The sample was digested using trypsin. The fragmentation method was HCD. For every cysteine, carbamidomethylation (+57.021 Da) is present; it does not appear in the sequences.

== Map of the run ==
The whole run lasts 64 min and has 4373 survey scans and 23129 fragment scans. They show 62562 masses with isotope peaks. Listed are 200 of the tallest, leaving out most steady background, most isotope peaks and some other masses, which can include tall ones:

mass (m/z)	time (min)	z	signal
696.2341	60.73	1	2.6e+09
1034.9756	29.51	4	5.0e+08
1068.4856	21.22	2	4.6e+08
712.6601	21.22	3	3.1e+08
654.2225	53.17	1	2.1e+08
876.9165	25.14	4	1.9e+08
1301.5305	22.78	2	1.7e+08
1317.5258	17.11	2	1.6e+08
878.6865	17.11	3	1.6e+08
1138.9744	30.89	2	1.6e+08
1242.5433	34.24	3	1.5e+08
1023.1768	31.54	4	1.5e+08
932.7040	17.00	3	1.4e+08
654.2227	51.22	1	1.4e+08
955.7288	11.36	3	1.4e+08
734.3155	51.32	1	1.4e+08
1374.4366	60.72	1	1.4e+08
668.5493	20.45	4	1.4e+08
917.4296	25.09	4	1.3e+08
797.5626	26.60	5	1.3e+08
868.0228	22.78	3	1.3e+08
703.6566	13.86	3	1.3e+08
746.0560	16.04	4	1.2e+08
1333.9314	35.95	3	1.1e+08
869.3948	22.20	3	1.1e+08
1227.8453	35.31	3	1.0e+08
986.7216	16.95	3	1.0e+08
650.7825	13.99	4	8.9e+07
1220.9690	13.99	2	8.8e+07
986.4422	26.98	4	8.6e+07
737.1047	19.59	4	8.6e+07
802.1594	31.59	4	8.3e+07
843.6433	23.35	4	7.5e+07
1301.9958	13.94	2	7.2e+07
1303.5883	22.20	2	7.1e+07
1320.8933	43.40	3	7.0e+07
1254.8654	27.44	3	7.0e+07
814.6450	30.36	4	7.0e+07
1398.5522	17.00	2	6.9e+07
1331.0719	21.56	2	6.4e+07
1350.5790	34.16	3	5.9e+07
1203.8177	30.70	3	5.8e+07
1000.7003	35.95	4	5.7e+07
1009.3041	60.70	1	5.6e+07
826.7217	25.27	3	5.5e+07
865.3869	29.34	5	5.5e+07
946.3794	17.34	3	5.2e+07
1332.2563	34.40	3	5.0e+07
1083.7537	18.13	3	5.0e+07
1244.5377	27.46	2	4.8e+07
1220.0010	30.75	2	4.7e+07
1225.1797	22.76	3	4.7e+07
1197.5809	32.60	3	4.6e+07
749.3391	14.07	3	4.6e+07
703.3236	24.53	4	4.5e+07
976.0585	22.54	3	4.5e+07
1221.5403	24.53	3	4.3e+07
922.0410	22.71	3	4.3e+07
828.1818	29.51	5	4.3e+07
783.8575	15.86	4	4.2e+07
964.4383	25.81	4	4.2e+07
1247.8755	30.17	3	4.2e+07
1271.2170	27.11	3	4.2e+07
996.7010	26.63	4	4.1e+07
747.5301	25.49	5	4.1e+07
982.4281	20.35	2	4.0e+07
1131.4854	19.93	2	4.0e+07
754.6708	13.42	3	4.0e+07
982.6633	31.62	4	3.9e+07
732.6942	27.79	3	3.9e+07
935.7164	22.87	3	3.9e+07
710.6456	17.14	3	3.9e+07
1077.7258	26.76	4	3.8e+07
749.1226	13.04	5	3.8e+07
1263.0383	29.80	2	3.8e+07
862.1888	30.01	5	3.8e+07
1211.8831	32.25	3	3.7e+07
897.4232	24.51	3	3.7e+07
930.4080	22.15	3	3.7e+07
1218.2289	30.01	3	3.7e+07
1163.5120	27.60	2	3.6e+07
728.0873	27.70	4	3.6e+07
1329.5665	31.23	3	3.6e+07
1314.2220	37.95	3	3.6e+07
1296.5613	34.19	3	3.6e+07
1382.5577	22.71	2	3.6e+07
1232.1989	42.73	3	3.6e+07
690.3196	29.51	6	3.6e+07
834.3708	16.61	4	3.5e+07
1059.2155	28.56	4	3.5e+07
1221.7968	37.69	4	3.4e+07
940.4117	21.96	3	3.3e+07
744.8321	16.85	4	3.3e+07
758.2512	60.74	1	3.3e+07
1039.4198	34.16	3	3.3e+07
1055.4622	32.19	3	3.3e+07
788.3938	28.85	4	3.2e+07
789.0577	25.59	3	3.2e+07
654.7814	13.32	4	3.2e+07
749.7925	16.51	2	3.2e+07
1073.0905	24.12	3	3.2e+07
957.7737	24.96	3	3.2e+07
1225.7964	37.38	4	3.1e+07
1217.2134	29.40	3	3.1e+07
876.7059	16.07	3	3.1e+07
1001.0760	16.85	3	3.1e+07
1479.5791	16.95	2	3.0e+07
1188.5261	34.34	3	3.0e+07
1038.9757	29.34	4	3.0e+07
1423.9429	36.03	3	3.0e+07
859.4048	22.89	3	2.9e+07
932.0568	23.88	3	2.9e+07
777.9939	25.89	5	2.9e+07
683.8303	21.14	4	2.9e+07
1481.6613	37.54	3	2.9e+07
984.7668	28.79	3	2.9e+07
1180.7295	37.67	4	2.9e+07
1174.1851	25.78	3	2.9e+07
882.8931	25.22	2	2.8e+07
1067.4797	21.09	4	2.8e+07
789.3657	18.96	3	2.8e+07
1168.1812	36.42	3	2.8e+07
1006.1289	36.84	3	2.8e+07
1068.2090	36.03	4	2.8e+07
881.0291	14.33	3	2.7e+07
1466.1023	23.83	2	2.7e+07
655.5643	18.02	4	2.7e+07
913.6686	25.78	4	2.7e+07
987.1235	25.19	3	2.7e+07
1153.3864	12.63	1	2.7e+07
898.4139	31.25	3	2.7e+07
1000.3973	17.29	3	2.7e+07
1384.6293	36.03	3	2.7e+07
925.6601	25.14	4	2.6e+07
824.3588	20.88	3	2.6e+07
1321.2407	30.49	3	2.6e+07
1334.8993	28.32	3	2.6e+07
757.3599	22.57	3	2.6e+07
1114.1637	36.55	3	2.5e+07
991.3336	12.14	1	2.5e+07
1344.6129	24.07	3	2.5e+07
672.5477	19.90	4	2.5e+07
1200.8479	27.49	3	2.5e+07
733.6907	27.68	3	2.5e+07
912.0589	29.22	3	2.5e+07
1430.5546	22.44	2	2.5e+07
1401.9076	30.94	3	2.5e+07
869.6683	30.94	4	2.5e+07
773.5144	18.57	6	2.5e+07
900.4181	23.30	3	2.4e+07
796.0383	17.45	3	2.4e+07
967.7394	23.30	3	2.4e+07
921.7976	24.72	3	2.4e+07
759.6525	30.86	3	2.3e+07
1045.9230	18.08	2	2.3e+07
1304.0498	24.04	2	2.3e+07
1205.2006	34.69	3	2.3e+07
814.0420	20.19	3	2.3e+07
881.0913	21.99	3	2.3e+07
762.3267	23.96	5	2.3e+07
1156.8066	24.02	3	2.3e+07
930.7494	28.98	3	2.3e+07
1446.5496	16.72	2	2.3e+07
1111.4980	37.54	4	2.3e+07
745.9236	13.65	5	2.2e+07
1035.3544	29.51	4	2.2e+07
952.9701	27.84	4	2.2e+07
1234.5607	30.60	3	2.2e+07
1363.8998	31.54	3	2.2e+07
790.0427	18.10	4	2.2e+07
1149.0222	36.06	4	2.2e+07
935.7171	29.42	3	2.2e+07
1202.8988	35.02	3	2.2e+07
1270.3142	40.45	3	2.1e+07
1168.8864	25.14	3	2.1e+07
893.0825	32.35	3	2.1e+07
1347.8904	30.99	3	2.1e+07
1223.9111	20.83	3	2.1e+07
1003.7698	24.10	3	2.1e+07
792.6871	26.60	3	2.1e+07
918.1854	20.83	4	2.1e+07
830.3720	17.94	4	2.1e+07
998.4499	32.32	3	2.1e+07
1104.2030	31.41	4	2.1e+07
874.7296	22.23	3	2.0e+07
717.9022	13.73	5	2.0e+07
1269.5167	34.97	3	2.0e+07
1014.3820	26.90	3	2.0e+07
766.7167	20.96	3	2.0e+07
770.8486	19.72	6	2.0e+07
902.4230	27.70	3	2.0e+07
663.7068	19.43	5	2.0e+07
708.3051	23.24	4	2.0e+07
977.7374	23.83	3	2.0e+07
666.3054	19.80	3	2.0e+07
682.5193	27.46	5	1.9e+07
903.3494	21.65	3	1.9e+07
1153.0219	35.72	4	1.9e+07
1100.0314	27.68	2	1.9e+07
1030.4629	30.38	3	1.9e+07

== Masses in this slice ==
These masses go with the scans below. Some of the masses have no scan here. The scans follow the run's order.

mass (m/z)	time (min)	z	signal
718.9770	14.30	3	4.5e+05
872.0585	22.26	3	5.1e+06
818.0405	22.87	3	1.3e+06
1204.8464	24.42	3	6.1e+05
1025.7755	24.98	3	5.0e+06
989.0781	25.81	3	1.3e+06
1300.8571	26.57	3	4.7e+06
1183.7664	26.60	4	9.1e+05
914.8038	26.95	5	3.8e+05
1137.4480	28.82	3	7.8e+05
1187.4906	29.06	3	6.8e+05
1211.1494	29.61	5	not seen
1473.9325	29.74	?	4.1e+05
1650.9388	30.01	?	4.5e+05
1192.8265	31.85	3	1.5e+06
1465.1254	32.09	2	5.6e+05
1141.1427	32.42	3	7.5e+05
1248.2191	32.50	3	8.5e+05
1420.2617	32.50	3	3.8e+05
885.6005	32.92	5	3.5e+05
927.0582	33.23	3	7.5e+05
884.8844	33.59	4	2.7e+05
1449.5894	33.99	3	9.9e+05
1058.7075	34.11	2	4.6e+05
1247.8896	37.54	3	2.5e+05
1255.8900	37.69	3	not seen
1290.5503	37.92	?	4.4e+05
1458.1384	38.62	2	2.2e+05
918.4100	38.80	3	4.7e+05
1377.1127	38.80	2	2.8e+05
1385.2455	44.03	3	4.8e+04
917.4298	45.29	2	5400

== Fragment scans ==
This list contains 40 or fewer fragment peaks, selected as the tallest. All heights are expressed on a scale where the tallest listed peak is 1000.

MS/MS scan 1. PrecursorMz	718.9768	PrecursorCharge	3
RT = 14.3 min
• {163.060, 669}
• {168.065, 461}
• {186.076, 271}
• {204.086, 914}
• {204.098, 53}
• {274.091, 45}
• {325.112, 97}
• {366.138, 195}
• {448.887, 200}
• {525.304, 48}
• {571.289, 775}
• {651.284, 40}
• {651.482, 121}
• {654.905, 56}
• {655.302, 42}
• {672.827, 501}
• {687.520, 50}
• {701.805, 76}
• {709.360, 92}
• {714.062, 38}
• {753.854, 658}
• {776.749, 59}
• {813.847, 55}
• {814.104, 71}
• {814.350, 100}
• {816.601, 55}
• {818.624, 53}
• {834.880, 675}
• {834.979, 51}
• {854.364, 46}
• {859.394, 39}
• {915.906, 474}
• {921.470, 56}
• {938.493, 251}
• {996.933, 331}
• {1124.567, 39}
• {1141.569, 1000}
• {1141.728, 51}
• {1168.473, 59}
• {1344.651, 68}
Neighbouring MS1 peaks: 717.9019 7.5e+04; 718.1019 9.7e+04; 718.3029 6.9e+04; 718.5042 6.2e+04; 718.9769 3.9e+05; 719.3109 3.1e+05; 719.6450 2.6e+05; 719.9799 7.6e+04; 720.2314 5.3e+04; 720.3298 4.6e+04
First choice: no confident match

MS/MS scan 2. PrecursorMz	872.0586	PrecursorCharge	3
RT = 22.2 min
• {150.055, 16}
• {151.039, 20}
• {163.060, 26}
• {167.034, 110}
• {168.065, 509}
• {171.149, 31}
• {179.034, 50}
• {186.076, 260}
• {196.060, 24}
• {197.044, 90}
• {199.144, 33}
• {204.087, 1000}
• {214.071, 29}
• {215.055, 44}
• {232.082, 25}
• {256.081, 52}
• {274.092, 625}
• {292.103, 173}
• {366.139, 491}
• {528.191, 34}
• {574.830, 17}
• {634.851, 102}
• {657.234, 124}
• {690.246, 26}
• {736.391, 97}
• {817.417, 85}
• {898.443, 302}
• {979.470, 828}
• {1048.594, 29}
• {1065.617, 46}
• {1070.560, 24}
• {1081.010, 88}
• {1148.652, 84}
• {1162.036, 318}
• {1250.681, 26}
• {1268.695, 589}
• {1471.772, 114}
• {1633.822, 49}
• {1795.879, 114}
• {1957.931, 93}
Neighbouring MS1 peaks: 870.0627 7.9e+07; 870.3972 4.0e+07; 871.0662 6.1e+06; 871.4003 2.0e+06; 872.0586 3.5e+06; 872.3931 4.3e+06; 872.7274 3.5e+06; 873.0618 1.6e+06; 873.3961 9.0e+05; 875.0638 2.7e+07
First choice: not identified

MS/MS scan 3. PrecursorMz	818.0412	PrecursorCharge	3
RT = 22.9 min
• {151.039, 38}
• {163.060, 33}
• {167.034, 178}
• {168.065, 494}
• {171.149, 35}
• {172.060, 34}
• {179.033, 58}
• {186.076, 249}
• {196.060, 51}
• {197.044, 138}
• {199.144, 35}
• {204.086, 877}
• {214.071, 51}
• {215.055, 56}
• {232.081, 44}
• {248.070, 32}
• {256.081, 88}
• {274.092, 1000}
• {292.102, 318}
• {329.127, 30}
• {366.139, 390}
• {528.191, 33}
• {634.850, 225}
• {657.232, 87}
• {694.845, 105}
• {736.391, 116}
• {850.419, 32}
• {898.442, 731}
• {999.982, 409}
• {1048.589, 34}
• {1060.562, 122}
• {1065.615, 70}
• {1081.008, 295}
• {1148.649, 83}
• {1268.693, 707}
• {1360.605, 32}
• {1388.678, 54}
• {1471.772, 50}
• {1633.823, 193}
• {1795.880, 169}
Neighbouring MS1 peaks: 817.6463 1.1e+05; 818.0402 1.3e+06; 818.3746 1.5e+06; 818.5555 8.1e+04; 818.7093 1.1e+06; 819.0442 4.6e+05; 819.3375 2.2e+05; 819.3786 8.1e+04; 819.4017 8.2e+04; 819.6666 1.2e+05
First choice: none found

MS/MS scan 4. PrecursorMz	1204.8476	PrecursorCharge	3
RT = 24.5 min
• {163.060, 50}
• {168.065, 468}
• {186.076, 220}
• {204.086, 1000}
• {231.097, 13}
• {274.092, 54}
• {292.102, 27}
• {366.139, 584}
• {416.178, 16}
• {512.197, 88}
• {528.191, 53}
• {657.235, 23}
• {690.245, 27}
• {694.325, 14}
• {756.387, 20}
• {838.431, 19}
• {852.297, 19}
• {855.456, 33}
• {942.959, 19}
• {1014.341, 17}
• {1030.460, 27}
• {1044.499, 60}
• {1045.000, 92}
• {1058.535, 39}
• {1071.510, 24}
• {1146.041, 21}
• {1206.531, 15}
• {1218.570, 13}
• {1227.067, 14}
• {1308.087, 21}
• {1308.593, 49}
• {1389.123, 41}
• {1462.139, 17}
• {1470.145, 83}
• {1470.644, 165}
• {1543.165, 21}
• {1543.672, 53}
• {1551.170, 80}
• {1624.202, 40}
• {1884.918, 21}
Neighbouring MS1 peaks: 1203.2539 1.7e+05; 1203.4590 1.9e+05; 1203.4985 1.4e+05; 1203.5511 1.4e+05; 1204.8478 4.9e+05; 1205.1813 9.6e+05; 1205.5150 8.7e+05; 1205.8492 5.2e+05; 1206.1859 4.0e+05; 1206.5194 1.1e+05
First choice: no reliable match

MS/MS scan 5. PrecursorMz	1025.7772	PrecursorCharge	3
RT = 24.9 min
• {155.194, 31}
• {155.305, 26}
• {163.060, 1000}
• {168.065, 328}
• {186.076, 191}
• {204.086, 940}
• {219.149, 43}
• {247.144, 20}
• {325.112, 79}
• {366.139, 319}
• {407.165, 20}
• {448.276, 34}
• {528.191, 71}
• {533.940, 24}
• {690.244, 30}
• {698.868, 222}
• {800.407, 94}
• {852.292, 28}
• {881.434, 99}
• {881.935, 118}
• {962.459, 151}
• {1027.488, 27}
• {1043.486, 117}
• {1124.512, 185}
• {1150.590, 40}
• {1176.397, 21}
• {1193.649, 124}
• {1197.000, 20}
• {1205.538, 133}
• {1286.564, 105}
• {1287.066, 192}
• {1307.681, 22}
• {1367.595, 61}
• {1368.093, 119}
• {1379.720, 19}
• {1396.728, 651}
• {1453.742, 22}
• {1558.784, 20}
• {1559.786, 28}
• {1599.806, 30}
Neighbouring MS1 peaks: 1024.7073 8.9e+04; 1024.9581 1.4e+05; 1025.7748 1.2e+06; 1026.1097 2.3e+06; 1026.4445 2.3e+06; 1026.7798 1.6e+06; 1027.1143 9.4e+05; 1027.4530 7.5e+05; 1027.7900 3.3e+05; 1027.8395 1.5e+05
First choice: VFGSQNLTTVK plus an N-glycan near 1882 Da; its composition is open
Match confidence: 0.90
Peak annotations:
204.086 → ox HexNAc
1396.728 → Y1
168.065 → ox HexNAc-2H2O
366.139 → ox HexHexNAc
698.868 → Y1^2+
186.076 → ox HexNAc-H2O
962.459 → Y4^2+
1193.649 → Y0
881.935 → Y3^2+ M+1
1043.486 → Y5^2+
881.434 → Y3^2+
800.407 → Y2^2+
528.191 → ox Hex2HexNAc
219.149 → a2
448.276 → y4
1599.806 → Y2
533.940 → Y2^3+
247.144 → b2

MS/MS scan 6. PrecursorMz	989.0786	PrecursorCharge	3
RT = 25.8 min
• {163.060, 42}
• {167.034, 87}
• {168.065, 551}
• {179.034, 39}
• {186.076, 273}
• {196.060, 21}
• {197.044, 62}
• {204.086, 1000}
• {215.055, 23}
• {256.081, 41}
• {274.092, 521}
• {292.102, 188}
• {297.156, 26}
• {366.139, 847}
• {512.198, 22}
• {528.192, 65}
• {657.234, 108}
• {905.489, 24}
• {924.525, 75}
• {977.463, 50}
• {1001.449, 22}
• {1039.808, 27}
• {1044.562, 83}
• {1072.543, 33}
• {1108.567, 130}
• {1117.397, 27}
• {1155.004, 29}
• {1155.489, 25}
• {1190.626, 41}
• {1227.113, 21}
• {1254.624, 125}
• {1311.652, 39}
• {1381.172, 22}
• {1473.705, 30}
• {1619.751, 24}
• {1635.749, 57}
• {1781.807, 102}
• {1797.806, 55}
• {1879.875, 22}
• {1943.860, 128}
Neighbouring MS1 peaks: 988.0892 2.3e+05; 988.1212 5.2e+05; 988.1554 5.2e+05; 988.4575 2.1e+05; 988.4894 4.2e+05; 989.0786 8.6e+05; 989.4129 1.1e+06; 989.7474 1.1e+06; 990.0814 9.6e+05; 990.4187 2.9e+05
First choice: unknown

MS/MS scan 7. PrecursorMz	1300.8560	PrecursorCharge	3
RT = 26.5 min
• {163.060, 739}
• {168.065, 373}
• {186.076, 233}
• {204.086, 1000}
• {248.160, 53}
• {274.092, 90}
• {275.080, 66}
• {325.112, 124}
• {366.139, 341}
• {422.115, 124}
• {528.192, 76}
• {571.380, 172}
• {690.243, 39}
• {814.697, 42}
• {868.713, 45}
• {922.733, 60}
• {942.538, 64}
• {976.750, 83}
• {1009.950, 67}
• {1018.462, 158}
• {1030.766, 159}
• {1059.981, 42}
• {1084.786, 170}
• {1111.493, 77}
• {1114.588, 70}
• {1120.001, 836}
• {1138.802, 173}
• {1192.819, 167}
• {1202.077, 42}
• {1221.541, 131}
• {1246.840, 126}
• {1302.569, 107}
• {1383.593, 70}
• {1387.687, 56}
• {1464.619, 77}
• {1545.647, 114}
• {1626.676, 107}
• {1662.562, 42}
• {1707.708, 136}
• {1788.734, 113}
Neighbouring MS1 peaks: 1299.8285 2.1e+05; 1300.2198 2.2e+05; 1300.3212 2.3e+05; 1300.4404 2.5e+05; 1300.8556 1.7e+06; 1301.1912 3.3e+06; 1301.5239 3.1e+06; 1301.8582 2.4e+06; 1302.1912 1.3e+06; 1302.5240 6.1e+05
First choice: CNM[+15.9949]INGTDGDSFHPLITK, glycosylated (about 1865 Da of glycan, composition uncertain)
Match confidence: 0.90
Peak annotations:
204.086 → ox HexNAc
1120.001 → Y1^2+
168.065 → ox HexNAc-2H2O
366.139 → ox HexHexNAc
186.076 → ox HexNAc-H2O
571.380 → y5
1018.462 → Y0^2+
1221.541 → Y2^2+
422.115 → b3
1302.569 → Y3^2+
976.750 → Y5^3+
1464.619 → Y5^2+
528.192 → ox Hex2HexNAc
1114.588 → y10
1383.593 → Y4^2+
275.080 → b2
942.538 → y8
922.733 → Y4^3+
1387.687 → y13
248.160 → y2
868.713 → Y3^3+
814.697 → Y2^3+

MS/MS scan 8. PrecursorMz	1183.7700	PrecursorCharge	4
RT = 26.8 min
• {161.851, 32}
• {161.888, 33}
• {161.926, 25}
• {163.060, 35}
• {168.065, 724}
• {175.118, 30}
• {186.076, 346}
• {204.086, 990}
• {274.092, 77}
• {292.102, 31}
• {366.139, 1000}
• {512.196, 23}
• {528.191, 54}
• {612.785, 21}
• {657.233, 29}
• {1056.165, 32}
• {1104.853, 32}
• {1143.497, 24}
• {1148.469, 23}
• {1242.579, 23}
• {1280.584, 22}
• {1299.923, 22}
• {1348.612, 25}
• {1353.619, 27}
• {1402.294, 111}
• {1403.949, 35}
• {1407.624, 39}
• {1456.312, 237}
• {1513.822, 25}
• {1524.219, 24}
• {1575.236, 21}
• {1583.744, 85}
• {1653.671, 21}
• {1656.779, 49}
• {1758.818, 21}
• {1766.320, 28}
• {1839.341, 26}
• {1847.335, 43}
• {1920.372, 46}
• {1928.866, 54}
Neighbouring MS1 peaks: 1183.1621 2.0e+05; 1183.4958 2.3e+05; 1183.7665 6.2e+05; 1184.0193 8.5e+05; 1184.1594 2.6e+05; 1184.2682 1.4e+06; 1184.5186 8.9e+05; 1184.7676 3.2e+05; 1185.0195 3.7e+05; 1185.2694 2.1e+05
First choice: no peptide assigned

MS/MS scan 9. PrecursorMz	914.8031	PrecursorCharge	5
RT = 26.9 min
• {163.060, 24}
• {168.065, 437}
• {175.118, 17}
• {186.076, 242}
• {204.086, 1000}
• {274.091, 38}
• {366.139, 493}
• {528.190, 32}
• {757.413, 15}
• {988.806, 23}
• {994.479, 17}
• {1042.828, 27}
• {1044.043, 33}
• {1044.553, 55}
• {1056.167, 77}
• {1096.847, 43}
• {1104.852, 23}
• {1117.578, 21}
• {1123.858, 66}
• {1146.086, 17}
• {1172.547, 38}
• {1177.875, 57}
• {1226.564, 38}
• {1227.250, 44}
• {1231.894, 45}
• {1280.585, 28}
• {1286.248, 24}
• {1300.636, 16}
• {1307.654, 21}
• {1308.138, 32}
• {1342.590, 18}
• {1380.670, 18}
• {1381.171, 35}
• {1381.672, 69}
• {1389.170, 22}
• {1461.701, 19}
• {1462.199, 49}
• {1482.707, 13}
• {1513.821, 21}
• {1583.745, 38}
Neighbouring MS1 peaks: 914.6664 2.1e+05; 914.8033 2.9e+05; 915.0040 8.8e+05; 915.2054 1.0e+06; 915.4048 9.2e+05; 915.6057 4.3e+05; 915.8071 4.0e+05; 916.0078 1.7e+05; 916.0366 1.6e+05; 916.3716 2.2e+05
First choice: none found

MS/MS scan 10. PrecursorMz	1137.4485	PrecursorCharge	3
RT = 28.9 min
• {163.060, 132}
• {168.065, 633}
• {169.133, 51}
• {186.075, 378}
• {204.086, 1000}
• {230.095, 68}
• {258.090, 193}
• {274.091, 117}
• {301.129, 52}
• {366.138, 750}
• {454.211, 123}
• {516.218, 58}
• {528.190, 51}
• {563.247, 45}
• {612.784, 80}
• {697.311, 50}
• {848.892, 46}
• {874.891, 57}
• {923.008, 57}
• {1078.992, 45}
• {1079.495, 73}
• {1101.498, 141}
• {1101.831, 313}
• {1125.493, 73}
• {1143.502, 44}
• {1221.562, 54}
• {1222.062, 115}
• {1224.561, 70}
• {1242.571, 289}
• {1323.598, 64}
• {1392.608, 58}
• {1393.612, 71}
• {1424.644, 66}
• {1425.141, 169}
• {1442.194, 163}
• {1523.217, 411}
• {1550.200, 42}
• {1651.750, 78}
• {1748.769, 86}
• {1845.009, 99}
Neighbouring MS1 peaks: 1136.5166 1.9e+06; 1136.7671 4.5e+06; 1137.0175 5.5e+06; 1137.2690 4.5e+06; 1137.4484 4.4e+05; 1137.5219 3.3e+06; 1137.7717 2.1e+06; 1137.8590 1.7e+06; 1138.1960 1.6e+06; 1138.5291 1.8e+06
First choice: no confident match

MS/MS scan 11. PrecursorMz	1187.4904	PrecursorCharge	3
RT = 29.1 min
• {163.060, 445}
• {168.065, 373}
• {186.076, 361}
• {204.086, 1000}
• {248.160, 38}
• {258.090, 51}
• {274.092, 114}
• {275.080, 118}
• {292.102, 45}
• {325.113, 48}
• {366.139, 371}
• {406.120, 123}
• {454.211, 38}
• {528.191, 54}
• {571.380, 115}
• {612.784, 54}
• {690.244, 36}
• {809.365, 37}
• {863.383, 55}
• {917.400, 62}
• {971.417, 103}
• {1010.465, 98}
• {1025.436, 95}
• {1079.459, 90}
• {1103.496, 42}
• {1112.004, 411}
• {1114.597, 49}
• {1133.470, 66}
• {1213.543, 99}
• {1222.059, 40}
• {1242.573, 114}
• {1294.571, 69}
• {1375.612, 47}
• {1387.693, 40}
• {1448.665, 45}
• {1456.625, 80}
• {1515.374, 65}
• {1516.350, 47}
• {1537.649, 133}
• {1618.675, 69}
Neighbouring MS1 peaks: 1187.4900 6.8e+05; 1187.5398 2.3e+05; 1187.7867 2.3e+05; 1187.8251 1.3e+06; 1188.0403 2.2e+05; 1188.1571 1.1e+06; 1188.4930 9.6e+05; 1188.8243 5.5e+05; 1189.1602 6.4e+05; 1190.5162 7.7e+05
First choice: CNMINGTDGDSFHPLITK carrying about 1541 Da of N-glycan of unsettled composition
Match confidence: 0.90
Peak annotations:
204.086 → ox HexNAc
1112.004 → Y1^2+
168.065 → ox HexNAc-2H2O
366.139 → ox HexHexNAc
186.076 → ox HexNAc-H2O
406.120 → b3
275.080 → b2
571.380 → y5
971.417 → Y5^3+
1213.543 → Y2^2+
1010.465 → Y0^2+
1456.625 → Y5^2+
1294.571 → Y3^2+
917.400 → Y4^3+
863.383 → Y3^3+
528.191 → ox Hex2HexNAc
1114.597 → y10
1387.693 → y13
248.160 → y2
809.365 → Y2^3+

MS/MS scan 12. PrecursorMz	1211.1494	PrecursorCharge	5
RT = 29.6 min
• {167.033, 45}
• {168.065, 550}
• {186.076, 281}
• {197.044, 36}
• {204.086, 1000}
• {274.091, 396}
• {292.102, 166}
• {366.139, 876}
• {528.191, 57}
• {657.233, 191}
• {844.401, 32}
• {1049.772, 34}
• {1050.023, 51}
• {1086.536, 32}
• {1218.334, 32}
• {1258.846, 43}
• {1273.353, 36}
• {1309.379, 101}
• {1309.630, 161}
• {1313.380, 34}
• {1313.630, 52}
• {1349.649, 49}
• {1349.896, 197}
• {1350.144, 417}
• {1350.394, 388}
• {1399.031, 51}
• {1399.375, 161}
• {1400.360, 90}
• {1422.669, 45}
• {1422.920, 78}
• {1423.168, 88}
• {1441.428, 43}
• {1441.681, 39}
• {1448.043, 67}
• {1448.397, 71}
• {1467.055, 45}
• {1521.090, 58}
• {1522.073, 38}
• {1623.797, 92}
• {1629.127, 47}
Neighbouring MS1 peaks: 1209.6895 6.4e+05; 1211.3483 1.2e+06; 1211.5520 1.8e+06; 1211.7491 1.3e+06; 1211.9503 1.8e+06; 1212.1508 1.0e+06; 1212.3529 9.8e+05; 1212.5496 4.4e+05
First choice: unknown

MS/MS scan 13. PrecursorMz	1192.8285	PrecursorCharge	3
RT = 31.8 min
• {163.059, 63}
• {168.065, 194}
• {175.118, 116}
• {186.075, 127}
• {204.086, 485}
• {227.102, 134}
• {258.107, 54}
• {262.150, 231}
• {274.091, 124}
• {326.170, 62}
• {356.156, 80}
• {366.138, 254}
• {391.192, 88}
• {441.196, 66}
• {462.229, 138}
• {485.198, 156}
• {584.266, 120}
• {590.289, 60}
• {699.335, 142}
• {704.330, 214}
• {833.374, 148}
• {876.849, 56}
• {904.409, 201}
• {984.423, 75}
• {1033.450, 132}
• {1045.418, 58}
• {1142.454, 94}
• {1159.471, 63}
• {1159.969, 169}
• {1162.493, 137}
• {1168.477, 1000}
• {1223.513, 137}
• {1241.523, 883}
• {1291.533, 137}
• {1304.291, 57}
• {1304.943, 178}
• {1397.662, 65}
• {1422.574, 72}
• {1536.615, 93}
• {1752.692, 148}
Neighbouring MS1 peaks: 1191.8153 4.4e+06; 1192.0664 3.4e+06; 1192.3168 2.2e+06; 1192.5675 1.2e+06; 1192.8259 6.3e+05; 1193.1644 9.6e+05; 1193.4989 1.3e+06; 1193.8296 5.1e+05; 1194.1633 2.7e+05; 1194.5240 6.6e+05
First choice: QEPEVN[+0.9840]GGSGDAVPSGNEVSENMEEEAENQAESR
Match confidence: 0.98
Peak annotations:
1168.477 → y21^2+
1241.523 → b13
262.150 → y2
704.330 → y6
904.409 → y8
1159.969 → y21-NH3^2+
485.198 → int(PSGNE)
1752.692 → y15
833.374 → y7
462.229 → y4
1291.533 → y11
1162.493 → y10
1223.513 → b13-H2O
227.102 → int(EP)
1033.450 → y9
584.266 → int(PSGNEV)
175.118 → y1
1142.454 → b12
1536.615 → y13
391.192 → y3
356.156 → int(PSGN)
1422.574 → y12
441.196 → int(PEVN[+0.9840])
1159.471 → y21-H2O^2+
326.170 → int(PEV)
590.289 → y5
876.849 → y15^2+
258.107 → b2

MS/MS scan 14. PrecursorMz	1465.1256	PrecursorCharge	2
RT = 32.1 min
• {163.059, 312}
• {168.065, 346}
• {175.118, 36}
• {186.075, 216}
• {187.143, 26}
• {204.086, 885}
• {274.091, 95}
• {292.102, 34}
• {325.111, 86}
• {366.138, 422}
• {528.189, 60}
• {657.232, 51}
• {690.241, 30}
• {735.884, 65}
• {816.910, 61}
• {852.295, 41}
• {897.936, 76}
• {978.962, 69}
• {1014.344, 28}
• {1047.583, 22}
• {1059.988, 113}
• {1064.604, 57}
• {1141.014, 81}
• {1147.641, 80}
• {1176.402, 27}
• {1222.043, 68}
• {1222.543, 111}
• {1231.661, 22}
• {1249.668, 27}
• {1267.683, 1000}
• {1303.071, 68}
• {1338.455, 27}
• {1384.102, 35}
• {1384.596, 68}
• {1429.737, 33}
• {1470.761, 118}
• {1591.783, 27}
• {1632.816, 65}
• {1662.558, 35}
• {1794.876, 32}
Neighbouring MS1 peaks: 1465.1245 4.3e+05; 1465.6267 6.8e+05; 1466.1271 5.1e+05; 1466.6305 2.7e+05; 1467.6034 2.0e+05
First choice: no reliable match

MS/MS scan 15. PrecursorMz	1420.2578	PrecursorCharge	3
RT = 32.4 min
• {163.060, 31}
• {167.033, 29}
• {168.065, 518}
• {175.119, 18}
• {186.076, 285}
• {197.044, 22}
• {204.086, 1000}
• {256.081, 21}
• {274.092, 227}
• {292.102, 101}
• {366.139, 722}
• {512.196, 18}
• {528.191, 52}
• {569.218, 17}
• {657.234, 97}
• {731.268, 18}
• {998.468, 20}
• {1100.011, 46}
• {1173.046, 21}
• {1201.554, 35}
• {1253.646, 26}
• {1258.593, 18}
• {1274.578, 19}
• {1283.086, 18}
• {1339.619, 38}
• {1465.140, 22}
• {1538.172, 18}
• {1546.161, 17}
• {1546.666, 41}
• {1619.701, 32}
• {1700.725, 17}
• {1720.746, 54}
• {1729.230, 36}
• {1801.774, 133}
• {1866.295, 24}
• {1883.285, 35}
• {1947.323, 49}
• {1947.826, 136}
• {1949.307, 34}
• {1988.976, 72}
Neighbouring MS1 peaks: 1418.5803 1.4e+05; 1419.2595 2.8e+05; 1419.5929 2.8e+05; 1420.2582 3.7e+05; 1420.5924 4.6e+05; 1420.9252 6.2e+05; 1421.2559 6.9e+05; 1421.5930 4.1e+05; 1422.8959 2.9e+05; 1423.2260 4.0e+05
First choice: unassigned

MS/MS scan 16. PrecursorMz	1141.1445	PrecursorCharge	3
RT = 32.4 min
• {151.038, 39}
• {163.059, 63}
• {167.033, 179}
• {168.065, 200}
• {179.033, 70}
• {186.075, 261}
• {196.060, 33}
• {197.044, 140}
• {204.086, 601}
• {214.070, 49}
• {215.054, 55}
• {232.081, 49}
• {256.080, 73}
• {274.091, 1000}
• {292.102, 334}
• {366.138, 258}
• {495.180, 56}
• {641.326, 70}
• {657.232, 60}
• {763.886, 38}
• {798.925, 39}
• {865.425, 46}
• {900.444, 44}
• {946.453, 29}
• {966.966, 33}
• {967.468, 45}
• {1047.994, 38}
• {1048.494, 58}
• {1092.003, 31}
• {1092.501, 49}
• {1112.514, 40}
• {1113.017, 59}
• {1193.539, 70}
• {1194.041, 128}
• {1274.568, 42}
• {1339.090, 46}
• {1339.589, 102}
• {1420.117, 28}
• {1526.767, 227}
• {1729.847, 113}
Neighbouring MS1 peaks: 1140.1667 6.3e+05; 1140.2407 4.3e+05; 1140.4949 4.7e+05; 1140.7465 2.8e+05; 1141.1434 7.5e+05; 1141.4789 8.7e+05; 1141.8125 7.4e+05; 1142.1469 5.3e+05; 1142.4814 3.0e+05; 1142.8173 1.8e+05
First choice: none found

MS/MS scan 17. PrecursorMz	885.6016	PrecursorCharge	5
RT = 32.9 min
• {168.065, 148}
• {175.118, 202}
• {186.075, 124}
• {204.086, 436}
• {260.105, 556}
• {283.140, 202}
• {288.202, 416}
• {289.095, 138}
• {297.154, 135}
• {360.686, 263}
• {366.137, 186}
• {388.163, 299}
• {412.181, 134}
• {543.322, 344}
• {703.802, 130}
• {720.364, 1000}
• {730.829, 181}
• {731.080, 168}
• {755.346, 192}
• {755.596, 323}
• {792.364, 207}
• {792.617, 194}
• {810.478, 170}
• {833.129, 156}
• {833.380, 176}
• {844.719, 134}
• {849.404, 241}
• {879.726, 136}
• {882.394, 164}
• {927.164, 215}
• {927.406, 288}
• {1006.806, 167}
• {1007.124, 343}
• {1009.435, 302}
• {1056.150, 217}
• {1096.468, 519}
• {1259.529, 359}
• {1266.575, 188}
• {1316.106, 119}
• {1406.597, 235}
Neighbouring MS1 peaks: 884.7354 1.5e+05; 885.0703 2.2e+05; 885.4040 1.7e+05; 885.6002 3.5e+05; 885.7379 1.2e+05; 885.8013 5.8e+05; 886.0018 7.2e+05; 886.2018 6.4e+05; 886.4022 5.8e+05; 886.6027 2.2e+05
First choice: VCQPPPEILHGEHTPSHQDNFSPGQEVFYSCEPGYDLR
Match confidence: 0.90
Peak annotations:
720.364 → y6
260.105 → b2
1096.468 → y9
288.202 → y2
1259.529 → y10
1009.435 → y8
388.163 → b3
360.686 → y6^2+
849.404 → y7
1406.597 → y11
283.140 → int(PGQ)
175.118 → y1
289.095 → int(CQ)
412.181 → int(PGQE)
703.802 → y11^2+

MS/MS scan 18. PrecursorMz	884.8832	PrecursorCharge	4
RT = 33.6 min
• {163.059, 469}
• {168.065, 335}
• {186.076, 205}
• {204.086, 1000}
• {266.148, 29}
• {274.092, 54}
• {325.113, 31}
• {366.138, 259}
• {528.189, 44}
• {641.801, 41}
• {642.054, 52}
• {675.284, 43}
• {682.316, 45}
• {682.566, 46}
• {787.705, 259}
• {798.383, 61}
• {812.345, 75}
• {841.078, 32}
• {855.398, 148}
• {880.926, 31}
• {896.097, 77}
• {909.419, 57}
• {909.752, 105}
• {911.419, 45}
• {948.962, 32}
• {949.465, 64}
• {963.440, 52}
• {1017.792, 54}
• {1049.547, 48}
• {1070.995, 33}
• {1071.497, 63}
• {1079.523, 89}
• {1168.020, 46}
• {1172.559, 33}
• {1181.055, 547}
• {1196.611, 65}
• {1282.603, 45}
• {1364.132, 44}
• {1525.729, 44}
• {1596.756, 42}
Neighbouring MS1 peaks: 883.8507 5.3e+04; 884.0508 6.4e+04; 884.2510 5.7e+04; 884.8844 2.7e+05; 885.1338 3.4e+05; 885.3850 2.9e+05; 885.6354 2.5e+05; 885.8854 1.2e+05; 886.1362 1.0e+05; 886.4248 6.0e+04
First choice: FN[+1378.4757]TSLAGDLTNLVHGSHCSK
Match confidence: 0.90
Peak annotations:
204.086 → ox HexNAc
1181.055 → Y1^2+
168.065 → ox HexNAc-2H2O
366.138 → ox HexHexNAc
787.705 → Y1^3+
186.076 → ox HexNAc-H2O
855.398 → Y2^3+
909.752 → Y3^3+ M+1
1079.523 → Y0^2+
812.345 → y7
949.465 → y18^2+ M+1
798.383 → y15^2+
909.419 → Y3^3+
963.440 → Y4^3+
642.054 → Y2^4+ M+1
682.566 → Y3^4+ M+1
682.316 → Y3^4+
1282.603 → Y2^2+
911.419 → y8
528.189 → ox Hex2HexNAc
675.284 → y6
641.801 → Y2^4+
948.962 → y18^2+

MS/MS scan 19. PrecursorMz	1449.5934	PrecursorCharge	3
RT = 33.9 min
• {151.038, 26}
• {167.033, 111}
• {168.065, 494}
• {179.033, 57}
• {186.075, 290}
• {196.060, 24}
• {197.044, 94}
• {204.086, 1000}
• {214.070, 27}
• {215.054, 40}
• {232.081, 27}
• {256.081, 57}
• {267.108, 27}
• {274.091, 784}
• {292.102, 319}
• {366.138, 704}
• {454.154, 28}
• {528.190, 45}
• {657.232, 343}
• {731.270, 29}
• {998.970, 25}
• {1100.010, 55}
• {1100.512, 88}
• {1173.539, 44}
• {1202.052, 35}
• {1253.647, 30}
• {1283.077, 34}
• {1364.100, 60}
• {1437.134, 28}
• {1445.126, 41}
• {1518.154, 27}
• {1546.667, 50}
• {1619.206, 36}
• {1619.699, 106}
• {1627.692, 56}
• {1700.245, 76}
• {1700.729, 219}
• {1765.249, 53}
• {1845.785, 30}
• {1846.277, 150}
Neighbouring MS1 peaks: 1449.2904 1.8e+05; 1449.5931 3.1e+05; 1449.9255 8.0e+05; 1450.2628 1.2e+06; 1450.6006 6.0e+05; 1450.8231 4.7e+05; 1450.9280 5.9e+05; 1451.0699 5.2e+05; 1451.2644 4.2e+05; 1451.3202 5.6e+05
First choice: no reliable match

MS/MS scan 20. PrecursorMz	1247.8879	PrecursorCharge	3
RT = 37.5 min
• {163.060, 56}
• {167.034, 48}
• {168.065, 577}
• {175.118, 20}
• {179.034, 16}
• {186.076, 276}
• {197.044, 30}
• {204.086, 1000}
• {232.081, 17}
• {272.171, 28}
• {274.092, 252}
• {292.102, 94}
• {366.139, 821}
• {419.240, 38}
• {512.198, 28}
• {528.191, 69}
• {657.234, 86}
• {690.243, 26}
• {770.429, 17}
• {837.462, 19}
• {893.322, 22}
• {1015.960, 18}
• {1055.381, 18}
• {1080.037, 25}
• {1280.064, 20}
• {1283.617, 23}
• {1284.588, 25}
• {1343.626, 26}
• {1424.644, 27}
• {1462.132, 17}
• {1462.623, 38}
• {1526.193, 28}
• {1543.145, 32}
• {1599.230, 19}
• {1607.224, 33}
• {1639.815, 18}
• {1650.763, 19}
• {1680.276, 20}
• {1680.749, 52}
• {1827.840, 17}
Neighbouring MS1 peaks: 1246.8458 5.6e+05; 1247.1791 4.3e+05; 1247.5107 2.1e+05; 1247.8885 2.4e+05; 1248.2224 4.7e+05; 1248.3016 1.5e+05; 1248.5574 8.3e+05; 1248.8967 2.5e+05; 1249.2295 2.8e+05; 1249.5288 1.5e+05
First choice: IYVLDGTQNDTAFVFPR plus an N-glycan near 1785 Da; its composition is open, taking the precursor as the M+1 isotope peak
Match confidence: 0.90
Peak annotations:
204.086 → ox HexNAc
366.139 → ox HexHexNAc
168.065 → ox HexNAc-2H2O
186.076 → ox HexNAc-H2O
528.191 → ox Hex2HexNAc
419.240 → y3
272.171 → y2
1424.644 → Y5^2+
1343.626 → Y4^2+
1080.037 → Y1^2+
175.118 → y1
837.462 → y7

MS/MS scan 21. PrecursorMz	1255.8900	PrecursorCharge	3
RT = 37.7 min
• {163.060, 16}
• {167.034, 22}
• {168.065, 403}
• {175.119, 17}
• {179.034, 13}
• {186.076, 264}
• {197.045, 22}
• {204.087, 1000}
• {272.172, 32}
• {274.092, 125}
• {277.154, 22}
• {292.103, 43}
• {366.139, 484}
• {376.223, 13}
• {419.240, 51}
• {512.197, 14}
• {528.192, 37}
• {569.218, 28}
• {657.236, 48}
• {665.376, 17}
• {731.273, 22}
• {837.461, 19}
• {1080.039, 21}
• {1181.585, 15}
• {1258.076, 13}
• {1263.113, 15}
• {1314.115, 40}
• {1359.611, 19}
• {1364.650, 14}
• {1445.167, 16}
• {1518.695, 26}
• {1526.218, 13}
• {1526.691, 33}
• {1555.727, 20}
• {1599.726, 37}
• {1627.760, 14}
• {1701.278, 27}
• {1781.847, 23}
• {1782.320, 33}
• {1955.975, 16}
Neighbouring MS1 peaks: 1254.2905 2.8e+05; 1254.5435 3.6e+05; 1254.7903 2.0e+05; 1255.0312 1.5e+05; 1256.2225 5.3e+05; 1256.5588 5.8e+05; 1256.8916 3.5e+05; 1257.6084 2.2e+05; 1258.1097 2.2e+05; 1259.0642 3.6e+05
First choice: IYVLDGTQNDTAFVFPR carrying about 1810 Da of N-glycan of unsettled composition
Match confidence: 0.90
Peak annotations:
204.087 → ox HexNAc
366.139 → ox HexHexNAc
168.065 → ox HexNAc-2H2O
186.076 → ox HexNAc-H2O
419.240 → y3
528.192 → ox Hex2HexNAc
272.172 → y2
277.154 → b2
1080.039 → Y1^2+
837.461 → y7
175.119 → y1
665.376 → y5
1955.975 → Y0
1181.585 → Y2^2+
512.197 → ox HexHexNAcFuc
376.223 → b3

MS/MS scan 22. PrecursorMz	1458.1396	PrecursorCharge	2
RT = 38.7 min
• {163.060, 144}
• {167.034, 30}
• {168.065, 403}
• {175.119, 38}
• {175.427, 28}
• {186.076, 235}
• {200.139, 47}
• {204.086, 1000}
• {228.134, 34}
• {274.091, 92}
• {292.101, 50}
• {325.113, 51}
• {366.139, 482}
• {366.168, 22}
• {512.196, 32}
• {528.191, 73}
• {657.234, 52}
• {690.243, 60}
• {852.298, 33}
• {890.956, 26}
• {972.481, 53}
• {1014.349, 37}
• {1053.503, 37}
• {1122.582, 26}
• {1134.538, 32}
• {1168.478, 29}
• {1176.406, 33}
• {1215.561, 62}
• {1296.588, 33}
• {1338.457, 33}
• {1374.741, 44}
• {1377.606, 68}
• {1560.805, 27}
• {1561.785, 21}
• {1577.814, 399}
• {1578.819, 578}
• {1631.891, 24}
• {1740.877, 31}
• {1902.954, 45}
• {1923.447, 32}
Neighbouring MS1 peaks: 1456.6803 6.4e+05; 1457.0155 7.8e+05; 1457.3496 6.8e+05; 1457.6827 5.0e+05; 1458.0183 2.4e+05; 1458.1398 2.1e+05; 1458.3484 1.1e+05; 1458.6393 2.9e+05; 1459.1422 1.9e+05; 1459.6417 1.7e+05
First choice: unidentified

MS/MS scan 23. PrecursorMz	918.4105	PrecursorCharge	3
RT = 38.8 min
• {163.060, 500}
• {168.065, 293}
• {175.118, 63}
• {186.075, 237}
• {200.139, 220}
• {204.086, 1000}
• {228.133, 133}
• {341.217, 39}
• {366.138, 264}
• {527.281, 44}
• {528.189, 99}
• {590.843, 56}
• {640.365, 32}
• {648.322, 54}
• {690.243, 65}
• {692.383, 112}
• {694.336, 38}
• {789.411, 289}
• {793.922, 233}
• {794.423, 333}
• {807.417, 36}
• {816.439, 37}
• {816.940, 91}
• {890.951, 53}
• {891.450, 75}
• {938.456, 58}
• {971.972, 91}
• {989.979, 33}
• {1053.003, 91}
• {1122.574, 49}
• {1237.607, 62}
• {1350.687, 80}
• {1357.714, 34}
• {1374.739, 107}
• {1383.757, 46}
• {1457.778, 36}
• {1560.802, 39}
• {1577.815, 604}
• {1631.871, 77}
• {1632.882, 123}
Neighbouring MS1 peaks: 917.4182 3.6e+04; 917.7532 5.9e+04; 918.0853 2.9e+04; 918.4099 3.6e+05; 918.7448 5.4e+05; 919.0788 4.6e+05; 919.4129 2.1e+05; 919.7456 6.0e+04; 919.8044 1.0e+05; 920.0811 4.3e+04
First choice: NILDALMLN[+1378.4757]TTR
Match confidence: 0.90
Peak annotations:
204.086 → ox HexNAc
1577.815 → Y1
168.065 → ox HexNAc-2H2O
789.411 → Y1^2+
366.138 → ox HexHexNAc
186.075 → ox HexNAc-H2O
200.139 → a2
228.133 → b2
1374.739 → Y0
528.189 → ox Hex2HexNAc
971.972 → Y3^2+
1053.003 → Y4^2+
891.450 → Y2^2+ M+1
175.118 → y1
648.322 → Y3^3+
890.951 → Y2^2+
527.281 → b5
341.217 → b3
640.365 → b6

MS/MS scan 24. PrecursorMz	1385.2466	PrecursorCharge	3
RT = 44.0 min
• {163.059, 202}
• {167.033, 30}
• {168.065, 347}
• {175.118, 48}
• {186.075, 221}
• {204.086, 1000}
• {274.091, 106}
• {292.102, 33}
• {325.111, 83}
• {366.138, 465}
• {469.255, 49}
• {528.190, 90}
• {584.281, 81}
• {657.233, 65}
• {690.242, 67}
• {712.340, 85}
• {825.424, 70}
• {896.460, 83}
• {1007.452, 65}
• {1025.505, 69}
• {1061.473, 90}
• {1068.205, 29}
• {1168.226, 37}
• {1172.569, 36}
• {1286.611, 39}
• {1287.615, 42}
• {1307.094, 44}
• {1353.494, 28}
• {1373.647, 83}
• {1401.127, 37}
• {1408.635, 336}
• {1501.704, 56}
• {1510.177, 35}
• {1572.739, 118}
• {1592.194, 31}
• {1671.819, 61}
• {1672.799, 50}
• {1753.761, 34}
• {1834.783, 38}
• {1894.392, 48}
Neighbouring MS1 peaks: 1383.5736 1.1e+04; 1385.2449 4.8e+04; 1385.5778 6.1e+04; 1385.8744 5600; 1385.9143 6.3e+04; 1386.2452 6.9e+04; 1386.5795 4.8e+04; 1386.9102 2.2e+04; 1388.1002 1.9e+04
First choice: FYATNDTEVAQSNFEALQDFFR, glycosylated (about 1541 Da of glycan, composition uncertain)
Match confidence: 0.90
Peak annotations:
204.086 → ox HexNAc
366.138 → ox HexHexNAc
168.065 → ox HexNAc-2H2O
1408.635 → Y1^2+
186.075 → ox HexNAc-H2O
1572.739 → y13
528.190 → ox Hex2HexNAc
712.340 → y5
896.460 → y7
1373.647 → y11
584.281 → y4
825.424 → y6
1025.505 → y8
1671.819 → y14
1501.704 → y12
469.255 → y3
175.118 → y1
1307.094 → Y0^2+
1287.615 → y10 M+1
1286.611 → y10
1172.569 → y9
1510.177 → Y2^2+

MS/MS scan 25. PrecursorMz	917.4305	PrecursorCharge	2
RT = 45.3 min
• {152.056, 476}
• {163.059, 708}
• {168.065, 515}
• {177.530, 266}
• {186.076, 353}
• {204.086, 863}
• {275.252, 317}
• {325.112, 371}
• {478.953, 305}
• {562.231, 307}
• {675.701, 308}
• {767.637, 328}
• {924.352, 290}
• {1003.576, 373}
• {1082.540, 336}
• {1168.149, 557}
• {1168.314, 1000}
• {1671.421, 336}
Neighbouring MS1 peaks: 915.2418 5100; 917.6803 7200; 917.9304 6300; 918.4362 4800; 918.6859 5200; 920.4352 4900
First choice: no peptide assigned

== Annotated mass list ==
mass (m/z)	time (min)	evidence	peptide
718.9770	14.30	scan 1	unlabelled
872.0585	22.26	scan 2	unlabelled
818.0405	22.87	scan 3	unlabelled
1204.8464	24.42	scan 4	unlabelled
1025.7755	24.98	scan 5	VFGSQNLTTVK, glycosylated (about 1882 Da of glycan, composition uncertain)
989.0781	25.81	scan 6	unlabelled
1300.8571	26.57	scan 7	CNM[+15.9949]INGTDGDSFHPLITK carrying about 1865 Da of N-glycan of unsettled composition
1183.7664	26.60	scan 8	unlabelled
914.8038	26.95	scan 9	unlabelled
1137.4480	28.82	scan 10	unlabelled
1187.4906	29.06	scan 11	CNMINGTDGDSFHPLITK carrying about 1541 Da of N-glycan of unsettled composition
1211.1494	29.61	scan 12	unlabelled
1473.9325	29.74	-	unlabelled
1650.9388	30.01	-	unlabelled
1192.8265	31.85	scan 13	QEPEVN[+0.9840]GGSGDAVPSGNEVSENMEEEAENQAESR
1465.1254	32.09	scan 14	unlabelled
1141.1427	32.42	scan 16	unlabelled
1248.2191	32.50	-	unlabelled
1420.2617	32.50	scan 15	unlabelled
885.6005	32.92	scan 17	VCQPPPEILHGEHTPSHQDNFSPGQEVFYSCEPGYDLR
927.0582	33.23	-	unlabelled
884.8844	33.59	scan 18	FN[+1378.4757]TSLAGDLTNLVHGSHCSK
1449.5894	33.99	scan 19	unlabelled
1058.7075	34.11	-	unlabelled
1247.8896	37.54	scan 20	IYVLDGTQNDTAFVFPR plus an N-glycan near 1785 Da; its composition is open, taking the precursor as the M+1 isotope peak
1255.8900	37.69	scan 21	IYVLDGTQNDTAFVFPR carrying about 1810 Da of N-glycan of unsettled composition
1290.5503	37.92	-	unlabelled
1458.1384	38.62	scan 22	unlabelled
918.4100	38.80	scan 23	NILDALMLN[+1378.4757]TTR
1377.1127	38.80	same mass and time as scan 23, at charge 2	NILDALMLN[+1378.4757]TTR
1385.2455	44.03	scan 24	FYATNDTEVAQSNFEALQDFFR with an N-glycan of about 1541 Da, composition not settled
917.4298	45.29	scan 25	unlabelled